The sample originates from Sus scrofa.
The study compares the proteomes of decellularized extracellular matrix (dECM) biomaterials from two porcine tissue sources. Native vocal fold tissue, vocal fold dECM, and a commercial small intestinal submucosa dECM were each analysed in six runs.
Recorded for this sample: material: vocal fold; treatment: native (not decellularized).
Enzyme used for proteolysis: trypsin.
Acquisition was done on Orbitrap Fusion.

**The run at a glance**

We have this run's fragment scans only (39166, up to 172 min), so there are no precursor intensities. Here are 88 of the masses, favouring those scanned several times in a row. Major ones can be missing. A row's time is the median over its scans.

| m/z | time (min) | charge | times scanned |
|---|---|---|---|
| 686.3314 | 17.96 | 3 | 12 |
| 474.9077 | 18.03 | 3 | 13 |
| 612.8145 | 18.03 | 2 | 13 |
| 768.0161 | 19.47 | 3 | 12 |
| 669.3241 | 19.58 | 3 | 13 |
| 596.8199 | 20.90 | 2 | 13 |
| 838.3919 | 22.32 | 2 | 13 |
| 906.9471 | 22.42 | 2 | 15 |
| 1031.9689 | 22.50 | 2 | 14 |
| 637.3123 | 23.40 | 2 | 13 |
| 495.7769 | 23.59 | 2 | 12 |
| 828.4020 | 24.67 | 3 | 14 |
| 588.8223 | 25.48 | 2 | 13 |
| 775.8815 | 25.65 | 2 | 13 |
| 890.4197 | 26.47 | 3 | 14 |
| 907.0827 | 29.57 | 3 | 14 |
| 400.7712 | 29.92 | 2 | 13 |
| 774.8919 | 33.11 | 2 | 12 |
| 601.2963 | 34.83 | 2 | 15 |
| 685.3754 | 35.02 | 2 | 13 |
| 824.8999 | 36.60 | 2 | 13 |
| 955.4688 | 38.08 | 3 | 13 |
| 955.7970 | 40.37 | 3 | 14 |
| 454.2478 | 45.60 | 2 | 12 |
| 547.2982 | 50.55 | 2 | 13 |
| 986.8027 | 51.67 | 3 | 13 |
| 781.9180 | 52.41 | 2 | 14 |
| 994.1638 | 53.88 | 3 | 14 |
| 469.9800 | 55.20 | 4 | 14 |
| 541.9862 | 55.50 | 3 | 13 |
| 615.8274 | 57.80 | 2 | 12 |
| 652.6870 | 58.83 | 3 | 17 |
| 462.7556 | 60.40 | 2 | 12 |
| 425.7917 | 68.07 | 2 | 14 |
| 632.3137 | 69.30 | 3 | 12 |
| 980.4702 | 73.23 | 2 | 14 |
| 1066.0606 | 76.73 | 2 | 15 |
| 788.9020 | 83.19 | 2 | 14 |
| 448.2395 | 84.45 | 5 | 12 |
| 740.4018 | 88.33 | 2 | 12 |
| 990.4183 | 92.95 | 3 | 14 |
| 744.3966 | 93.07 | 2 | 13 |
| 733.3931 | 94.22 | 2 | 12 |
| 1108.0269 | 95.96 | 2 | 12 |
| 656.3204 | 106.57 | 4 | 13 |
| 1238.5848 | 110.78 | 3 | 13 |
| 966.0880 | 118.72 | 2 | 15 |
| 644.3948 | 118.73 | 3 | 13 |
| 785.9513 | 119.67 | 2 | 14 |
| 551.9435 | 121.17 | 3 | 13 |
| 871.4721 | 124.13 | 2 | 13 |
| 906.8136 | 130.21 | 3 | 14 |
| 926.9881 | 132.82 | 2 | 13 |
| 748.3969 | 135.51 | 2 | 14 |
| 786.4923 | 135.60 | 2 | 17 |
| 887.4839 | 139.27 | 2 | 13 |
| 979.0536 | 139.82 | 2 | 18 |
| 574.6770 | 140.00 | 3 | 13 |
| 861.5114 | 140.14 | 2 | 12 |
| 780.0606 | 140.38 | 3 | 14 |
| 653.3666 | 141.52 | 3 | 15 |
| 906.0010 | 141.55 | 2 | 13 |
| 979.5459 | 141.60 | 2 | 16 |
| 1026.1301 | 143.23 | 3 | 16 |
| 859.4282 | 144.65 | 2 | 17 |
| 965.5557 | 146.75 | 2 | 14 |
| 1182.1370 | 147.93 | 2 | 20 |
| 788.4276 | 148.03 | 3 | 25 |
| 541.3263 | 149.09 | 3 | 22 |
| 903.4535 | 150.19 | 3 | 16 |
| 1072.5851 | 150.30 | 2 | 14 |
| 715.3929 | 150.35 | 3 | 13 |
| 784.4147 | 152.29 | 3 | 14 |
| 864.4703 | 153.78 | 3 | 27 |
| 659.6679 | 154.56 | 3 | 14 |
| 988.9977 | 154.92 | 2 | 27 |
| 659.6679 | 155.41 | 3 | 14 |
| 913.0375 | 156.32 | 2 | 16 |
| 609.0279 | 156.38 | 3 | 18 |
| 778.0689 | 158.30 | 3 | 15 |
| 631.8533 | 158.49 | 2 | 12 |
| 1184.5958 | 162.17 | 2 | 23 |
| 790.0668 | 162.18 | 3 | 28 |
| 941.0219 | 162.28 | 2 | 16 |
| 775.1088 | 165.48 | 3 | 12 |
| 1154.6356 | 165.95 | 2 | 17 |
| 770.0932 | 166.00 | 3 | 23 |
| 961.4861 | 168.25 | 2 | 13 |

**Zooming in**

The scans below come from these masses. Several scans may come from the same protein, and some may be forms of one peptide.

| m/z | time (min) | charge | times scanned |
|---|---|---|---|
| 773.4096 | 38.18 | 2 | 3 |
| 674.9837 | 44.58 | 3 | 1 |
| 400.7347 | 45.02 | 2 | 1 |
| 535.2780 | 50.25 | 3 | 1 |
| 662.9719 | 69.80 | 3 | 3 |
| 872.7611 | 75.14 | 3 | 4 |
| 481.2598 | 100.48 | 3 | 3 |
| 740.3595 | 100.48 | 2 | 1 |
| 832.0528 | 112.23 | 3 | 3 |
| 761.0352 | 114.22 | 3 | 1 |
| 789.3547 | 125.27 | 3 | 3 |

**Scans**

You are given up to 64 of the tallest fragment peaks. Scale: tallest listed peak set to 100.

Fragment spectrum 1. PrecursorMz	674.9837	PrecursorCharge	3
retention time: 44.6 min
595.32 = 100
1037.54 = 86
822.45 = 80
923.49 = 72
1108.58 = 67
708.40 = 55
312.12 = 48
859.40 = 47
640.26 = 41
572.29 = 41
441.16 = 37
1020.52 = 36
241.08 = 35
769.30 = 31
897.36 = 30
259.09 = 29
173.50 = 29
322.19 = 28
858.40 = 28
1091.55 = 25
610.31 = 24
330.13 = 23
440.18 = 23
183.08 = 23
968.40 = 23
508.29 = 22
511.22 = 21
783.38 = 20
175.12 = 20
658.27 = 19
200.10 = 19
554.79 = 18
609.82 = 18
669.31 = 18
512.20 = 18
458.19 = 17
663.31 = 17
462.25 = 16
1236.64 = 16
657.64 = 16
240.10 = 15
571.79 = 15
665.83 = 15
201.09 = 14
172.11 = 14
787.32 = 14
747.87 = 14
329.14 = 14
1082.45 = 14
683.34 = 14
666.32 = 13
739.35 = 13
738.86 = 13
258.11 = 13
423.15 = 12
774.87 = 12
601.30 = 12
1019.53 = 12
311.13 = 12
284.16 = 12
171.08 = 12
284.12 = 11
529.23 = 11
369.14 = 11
Best hit: QAEEAEEQANTNLSK[Carboxymethyl]FR (0.75)
Source protein: Myosin-7 (MYH7, P79293), if the peptide is right
Matched peaks:
595.32,y4+
1037.54,y8+
822.45,y6+
923.49,y7+
1108.58,y9+
708.40,y5+
312.12,b3-NH3+
640.26,b6-H2O+
441.16,b4-NH3+
1020.52,y8-NH3+
241.08,int. EE-H2O
769.30,b7-H2O+
897.36,b8-H2O+
259.09,int. EE
322.19,y2+
1091.55,y9-NH3+
610.31,y10-NH3++
330.13,int. AEE
440.18,b4-H2O+
183.08,b2-NH3+
968.40,b9-H2O+
508.29,y3+
511.22,b5-H2O+
783.38,y13++
175.12,y1+
658.27,b6+
200.10,b2+
554.79,y9++
609.82,y10-H2O++
669.31,precursor-NH3+++
512.20,b5-NH3+
458.19,b4+
462.25,y7++
1236.64,y10+
240.10,int. EQ-H2O
201.09,int. AE
172.11,a2+
787.32,b7+
747.87,y12++
329.14,b3+
1082.45,b10-H2O+
683.34,y11++
739.35,y12-NH3++
738.86,y12-H2O++
258.11,int. EQ
774.87,y13-NH3++
1019.53,y8-H2O+
311.13,b3-H2O+
529.23,b5+

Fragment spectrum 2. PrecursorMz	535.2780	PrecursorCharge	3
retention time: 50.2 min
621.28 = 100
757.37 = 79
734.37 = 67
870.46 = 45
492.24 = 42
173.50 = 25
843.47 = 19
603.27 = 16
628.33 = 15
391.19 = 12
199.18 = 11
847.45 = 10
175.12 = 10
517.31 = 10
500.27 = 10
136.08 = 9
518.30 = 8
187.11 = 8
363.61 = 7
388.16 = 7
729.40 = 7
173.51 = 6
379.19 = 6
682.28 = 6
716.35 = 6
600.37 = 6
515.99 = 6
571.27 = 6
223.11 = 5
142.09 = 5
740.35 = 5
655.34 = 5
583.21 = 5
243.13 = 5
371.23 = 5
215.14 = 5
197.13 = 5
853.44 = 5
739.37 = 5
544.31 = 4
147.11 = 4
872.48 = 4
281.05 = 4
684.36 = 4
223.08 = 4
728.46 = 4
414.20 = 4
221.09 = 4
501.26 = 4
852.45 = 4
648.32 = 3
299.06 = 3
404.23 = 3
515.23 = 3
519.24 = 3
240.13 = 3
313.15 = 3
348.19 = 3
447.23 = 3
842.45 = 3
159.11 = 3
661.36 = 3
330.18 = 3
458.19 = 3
Best hit: K[Carboxymethyl]LAEQELIETSER (0.75)
Source protein: Myosin-7 (MYH7, P79293), if the peptide is right
Matched peaks:
621.28,y5+
757.37,b6+
734.37,y6+
870.46,b7+
492.24,y4+
603.27,y5-H2O+
628.33,b5+
391.19,y3+
847.45,y7+
175.12,y1+
500.27,b4+
379.19,b6++
716.35,y6-H2O+
142.09,b2-NH3++
740.35,b6-NH3+
243.13,int. EL
371.23,b3+
215.14,int. EL-CO
853.44,b7-NH3+
739.37,b6-H2O+
852.45,b7-H2O+
159.11,a1+
458.19,int. AEQE

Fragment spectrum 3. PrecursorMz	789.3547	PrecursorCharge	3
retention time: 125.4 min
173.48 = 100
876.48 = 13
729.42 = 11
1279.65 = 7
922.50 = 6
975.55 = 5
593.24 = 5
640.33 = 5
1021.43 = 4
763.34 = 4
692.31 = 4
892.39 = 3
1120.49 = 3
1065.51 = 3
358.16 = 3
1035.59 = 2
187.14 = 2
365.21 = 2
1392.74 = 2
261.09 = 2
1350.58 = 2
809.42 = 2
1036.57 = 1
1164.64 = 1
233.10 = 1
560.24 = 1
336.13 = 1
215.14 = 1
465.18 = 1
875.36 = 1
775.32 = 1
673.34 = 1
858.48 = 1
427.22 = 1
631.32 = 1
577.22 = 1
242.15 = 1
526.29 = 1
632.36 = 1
Best hit: MEADLSQLQTEVEEAVQEC[Carboxymethyl]R (0.99)
Source protein: Myosin-7 (MYH7, P79293)
Matched peaks:
593.24,y4+
1021.43,y8+
763.34,y6+
692.31,y5+
892.39,y7+
1120.49,y9+
261.09,b2+
1350.58,y11+
233.10,y3++
560.24,b5+
336.13,y2+
465.18,y3+
875.36,y7-NH3+
775.32,b7+

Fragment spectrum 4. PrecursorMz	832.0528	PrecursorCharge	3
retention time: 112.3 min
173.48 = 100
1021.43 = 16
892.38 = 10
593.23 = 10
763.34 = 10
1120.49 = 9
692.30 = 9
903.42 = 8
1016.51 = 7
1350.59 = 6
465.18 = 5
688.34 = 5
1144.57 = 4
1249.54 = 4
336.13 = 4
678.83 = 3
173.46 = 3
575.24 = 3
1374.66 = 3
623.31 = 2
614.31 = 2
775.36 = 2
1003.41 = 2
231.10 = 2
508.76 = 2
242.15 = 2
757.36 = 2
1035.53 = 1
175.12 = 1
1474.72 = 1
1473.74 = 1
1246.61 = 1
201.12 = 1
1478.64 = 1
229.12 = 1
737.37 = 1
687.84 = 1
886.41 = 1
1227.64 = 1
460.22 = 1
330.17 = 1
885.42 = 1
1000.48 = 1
Relative to scan 3, the neutral mass is about 128.09 Da heavier. Shared peaks include scan 3's y3+, y4+, y5+, y6+, y7+, y8+, y9+ and y11+. Shifted by that mass: scan 3's b5+ to 688.34 (b6+ here), b7+ to 903.42 (b8+ here).
Best hit: KMEADLSQLQTEVEEAVQEC[Carboxymethyl]R (0.99)
Source protein: Myosin-7 (MYH7, P79293)
Matched peaks:
1021.43,y8+
892.38,y7+
593.23,y4+
763.34,y6+
1120.49,y9+
692.30,y5+
903.42,b8+
1016.51,b9+
1350.59,y11+
465.18,y3+
688.34,b6+
1144.57,b10+
1249.54,y10+
336.13,y2+
678.83,b12-H2O++
1374.66,b12+
623.31,b11++
614.31,b11-H2O++
775.36,b7+
1003.41,y8-H2O+
231.10,int. TE
508.76,b9++
242.15,int. QL
757.36,b7-H2O+
175.12,y1+
1473.74,b13+
201.12,int. LS
1478.64,y12+
229.12,int. DL
737.37,b13++
687.84,b12++
886.41,b8-H2O+ iso1
460.22,b4+
330.17,int. TEV
885.42,b8-H2O+

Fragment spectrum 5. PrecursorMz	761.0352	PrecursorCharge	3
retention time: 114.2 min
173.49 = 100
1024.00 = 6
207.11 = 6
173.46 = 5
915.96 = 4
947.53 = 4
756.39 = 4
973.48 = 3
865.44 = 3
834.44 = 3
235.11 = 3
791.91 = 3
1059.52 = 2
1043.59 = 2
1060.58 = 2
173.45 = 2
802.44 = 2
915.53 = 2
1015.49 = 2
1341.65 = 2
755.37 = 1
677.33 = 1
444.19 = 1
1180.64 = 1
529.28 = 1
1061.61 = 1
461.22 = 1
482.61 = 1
Best hit: YATDTFAGLC[Carboxymethyl]HQLTNALVER (0.99)
Source protein: COP9 signalosome complex subunit 3 (A0A480PTM7)
Matched peaks:
1024.00,y18++
207.11,a2+
915.96,y16++
756.39,y13++
973.48,y17++
865.44,y15++
235.11,b2+
791.91,y14++
1059.52,y19++
1043.59,y9+
802.44,y7+
915.53,y8+
1015.49,y18-NH3++
1341.65,y11+
755.37,precursor-NH3+++
1180.64,y10+

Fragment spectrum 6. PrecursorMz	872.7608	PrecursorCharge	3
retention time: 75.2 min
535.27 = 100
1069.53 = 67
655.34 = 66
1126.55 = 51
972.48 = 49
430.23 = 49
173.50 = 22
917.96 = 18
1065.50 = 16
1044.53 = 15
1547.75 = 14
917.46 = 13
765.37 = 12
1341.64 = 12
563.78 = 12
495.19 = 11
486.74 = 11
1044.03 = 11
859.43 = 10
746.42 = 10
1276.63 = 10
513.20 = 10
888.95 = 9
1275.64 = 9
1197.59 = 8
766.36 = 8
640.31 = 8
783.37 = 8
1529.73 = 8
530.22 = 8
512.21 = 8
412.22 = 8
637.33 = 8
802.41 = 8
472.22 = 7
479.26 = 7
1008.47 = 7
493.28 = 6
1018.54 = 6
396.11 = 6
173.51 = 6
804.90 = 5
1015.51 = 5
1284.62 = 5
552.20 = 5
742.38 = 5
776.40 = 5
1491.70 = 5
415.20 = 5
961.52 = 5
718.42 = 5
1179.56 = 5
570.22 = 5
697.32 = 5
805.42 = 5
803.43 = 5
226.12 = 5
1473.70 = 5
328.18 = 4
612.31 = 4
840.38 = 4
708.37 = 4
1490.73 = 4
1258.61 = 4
Best hit: GNDGSVGPVGPAGPIGSAGPP[Oxidation]GFPGAP[Oxidation]GP[Oxidation]K (0.75)
Source protein: Collagen type I alpha 2 chain (COL1A2, A0A8W4FM91), if the peptide is right
Matched peaks:
535.27,y11++
1069.53,y11+
655.34,y7+
1126.55,y12+
972.48,y10+
430.23,y4+
917.96,y21++ iso1
1065.50,b13+
1044.53,y24++ iso1
1547.75,b19+
917.46,y21++
1341.64,y15+
563.78,y12++
486.74,y10++
1044.03,y24++
859.43,y9+
513.20,b6-NH3+
888.95,y20++
1275.64,b15+
1197.59,y13+
783.37,b9+
1529.73,b19-H2O+
530.22,b6+
512.21,b6-H2O+
412.22,y4-H2O+
802.41,y8+
472.22,int. P[Oxidation]GFPG
479.26,int. PVGPAG
1008.47,b12+
493.28,int. PAGPIG
804.90,y18++
1015.51,y23++
1284.62,y14+
776.40,y17++
415.20,int. PP[Oxidation]GF
570.22,b7-NH3+
226.12,int. GPA
1473.70,b18-NH3+
328.18,y7++
840.38,b10+
1490.73,b18+
1258.61,b15-NH3+

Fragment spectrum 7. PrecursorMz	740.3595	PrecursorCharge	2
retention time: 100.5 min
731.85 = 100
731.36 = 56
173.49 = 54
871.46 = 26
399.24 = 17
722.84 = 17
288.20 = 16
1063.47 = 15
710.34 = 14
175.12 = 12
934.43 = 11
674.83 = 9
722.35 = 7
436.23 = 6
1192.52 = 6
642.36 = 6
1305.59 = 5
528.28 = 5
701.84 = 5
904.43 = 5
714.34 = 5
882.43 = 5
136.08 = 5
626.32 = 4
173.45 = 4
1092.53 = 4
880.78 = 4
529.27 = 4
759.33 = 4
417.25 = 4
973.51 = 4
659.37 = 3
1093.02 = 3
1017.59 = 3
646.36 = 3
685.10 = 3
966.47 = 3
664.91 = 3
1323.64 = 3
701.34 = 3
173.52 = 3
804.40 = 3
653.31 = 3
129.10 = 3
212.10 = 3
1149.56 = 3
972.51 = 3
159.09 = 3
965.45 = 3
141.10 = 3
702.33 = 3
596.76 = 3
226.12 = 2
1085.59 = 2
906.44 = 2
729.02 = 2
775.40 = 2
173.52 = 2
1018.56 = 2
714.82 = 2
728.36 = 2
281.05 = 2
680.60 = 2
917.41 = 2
Best hit: NNLLQAELEELR + a calcium ion in place of two protons (+37.947 Da) (site open) (0.45)
Source protein: Myosin-7 (MYH7, P79293), if the peptide is right
Matched peaks:
731.85,precursor-NH3++
731.36,precursor-H2O++
399.24,y3-H2O+
288.20,y2+
1063.47,b9+
175.12,y1+
934.43,b8+
674.83,y11-NH3++
1192.52,b10+
642.36,y5-NH3+
1305.59,b11+
528.28,y4-H2O+
626.32,y10++
417.25,y3+
659.37,y5+
917.41,b8-NH3+

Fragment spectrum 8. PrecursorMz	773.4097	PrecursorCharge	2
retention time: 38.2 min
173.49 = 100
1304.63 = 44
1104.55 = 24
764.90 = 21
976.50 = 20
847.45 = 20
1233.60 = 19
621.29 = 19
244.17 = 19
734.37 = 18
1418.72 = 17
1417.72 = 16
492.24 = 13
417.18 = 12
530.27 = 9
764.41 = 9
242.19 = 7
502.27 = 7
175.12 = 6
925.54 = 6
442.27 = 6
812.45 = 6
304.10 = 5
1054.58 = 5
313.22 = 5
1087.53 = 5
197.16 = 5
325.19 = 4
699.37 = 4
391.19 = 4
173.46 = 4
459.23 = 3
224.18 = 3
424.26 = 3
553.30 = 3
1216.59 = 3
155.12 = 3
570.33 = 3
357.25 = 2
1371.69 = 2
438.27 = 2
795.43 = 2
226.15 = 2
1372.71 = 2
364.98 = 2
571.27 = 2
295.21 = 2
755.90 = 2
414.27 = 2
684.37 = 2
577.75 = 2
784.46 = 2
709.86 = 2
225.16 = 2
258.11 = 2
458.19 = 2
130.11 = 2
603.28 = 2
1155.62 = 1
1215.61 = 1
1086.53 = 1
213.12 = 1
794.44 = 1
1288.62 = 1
Best hit: KLAEQELIETSER (0.99)
Source protein: Myosin-7 (MYH7, P79293)
Matched peaks:
1304.63,y11+
1104.55,y9+
764.90,precursor-NH3++
976.50,y8+
847.45,y7+
1233.60,y10+
621.29,y5+
734.37,y6+
1418.72,y12+ iso1
1417.72,y12+
492.24,y4+
764.41,precursor-H2O++
242.19,b2+
175.12,y1+
925.54,b8+
442.27,b4+
812.45,b7+
1054.58,b9+
313.22,b3+
1087.53,y9-NH3+
699.37,b6+
391.19,y3+
224.18,b2-H2O+
424.26,b4-H2O+
553.30,b5-NH3+
570.33,b5+
795.43,b7-NH3+
295.21,b3-H2O+
414.27,a4+
784.46,a7+
225.16,b2-NH3+
258.11,int. EQ
458.19,int. AEQE
603.28,y5-H2O+
1155.62,b10+
1086.53,y9-H2O+
794.44,b7-H2O+

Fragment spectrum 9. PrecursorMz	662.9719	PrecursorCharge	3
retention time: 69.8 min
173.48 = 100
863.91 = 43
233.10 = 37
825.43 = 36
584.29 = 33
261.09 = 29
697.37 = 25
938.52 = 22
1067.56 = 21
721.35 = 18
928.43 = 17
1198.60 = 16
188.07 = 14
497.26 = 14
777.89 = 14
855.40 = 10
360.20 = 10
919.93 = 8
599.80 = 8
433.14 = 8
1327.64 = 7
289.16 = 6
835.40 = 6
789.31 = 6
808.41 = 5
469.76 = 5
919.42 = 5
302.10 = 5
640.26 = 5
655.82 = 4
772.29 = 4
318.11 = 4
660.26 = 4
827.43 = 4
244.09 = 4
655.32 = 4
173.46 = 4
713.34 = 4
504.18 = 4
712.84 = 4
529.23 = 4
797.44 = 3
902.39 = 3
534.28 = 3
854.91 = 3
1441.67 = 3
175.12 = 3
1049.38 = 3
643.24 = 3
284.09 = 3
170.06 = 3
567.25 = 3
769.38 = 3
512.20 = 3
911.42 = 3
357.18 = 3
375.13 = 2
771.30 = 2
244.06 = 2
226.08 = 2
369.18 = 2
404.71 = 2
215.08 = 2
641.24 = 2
Best hit: MEGDLNEMEIQLSHANR (0.99)
Source protein: Myosin-7 (MYH7, P79293)
Matched peaks:
863.91,y15++
233.10,a2+
825.43,y7+
584.29,y5+
261.09,b2+
697.37,y6+
938.52,y8+
1067.56,y9+
721.35,y12++
928.43,y16++
1198.60,y10+
497.26,y4+
777.89,y13++
855.40,y15-NH3++
360.20,y3+
919.93,y16-NH3++
599.80,y10++
433.14,b4+
1327.64,y11+
289.16,y2+
835.40,y14++
789.31,b7+
808.41,y7-NH3+
469.76,y8++
919.42,y16-H2O++
302.10,int. EGD
655.82,y11-H2O++ iso1
772.29,b7-NH3+
318.11,b3+
660.26,b6+
244.09,int. NE
655.32,y11-H2O++
713.34,y12-NH3++ iso1
504.18,int. NEME
712.84,y12-NH3++
534.28,y9++
854.91,y15-H2O++
1441.67,y12+
175.12,y1+
643.24,b6-NH3+
284.09,int. EGD-H2O
769.38,y13-NH3++
357.18,int. LNE
375.13,int. NEM
771.30,b7-H2O+
226.08,int. NE-H2O
404.71,y7-NH3++

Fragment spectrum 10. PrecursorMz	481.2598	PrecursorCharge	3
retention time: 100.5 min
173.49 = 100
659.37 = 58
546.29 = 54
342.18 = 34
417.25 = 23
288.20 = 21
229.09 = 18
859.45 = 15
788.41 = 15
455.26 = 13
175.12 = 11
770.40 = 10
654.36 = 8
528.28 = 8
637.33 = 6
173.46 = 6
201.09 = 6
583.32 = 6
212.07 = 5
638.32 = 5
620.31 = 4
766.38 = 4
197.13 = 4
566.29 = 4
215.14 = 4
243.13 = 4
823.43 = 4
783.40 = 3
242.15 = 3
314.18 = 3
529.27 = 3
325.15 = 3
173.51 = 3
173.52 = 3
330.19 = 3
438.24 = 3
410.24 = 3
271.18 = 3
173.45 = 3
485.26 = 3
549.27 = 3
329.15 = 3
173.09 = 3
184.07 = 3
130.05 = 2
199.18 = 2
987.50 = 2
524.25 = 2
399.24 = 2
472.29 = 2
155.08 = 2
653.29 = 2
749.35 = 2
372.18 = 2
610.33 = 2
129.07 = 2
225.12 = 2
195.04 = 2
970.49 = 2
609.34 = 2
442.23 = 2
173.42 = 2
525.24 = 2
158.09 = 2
Best hit: NNLLQAELEELR (0.99)
Source protein: Myosin-7 (MYH7, P79293)
Matched peaks:
659.37,y5+
546.29,y4+
342.18,b3+
417.25,y3+
288.20,y2+
229.09,b2+
859.45,y7+
788.41,y6+
455.26,b4+
175.12,y1+
770.40,y6-H2O+
654.36,b6+
528.28,y4-H2O+
637.33,b6-NH3+
201.09,int. AE
583.32,b5+
212.07,b2-NH3+
766.38,b7-NH3+
566.29,b5-NH3+
215.14,int. EL-CO
243.13,int. EL
783.40,b7+
242.15,int. LQ
314.18,a3+
325.15,b3-NH3+
330.19,y5++
438.24,b4-NH3+
271.18,y2-NH3+
485.26,y8-H2O++
329.15,int. QAE
173.09,int. AE-CO
399.24,y3-H2O+
372.18,int. ELE
225.12,int. EL-H2O
970.49,y8-NH3+
442.23,int. LQAE
158.09,y1-NH3+

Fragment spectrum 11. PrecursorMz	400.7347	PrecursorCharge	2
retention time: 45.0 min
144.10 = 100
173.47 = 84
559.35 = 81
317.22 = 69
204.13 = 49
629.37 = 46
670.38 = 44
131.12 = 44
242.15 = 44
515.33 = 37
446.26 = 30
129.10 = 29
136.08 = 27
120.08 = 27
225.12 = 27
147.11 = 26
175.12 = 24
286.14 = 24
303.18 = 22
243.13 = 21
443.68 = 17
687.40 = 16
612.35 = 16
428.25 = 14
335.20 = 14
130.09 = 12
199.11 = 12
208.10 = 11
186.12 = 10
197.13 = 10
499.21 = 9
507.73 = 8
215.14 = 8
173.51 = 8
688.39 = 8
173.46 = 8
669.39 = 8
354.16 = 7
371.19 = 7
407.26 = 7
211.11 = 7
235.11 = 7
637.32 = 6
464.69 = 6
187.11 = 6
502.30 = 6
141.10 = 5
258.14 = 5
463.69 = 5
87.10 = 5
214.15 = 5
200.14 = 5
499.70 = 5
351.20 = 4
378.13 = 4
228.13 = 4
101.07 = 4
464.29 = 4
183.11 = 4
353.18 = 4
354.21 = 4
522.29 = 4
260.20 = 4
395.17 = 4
Best hit: GKP[Oxidation]GP[Oxidation]KGK (0.40)
Source protein: C1q and TNF related 2 (C1QTNF2, A0A8D1NQ81), if the peptide is right
Matched peaks:
204.13,y2+
129.10,y1-H2O+
147.11,y1+
428.25,y4-NH3+
130.09,y1-NH3+
186.12,b2+
637.32,b7-NH3+
187.11,y2-NH3+
502.30,y5+

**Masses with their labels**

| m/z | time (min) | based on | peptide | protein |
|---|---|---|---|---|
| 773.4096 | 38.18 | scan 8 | KLAEQELIETSER | MYH7 |
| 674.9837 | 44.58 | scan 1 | QAEEAEEQANTNLSK[Carboxymethyl]FR (uncertain) | MYH7, if the peptide is right |
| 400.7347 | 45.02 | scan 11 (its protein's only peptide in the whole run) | GKP[Oxidation]GP[Oxidation]KGK (only a guess) | C1QTNF2, if the peptide is right (rests on one peptide) |
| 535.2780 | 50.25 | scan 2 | K[Carboxymethyl]LAEQELIETSER (uncertain) | MYH7, if the peptide is right |
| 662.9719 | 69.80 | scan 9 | MEGDLNEMEIQLSHANR | MYH7 |
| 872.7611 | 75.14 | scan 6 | GNDGSVGPVGPAGPIGSAGPP[Oxidation]GFPGAP[Oxidation]GP[Oxidation]K (uncertain) | COL1A2, if the peptide is right |
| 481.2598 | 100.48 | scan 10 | NNLLQAELEELR | MYH7 |
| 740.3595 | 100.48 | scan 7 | NNLLQAELEELR and a calcium ion in place of two protons (+37.947 Da), position not fixed by the fragments (only a guess) | MYH7, if the peptide is right |
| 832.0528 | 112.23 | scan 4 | KMEADLSQLQTEVEEAVQEC[Carboxymethyl]R | MYH7 |
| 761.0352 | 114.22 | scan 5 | YATDTFAGLC[Carboxymethyl]HQLTNALVER | COP9 signalosome complex subunit 3 (A0A480PTM7) |
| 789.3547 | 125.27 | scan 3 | MEADLSQLQTEVEEAVQEC[Carboxymethyl]R | MYH7 |

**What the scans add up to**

- Scans 3, 4, 8, 9 and 10: 5 peptides of Myosin-7 (MYH7, P79293). These scans cover residues 1618-1634, 1678-1689, 1700-1712 and 1729-1749 of its 1935 residues. Scans 1, 2 and 7 may belong here too.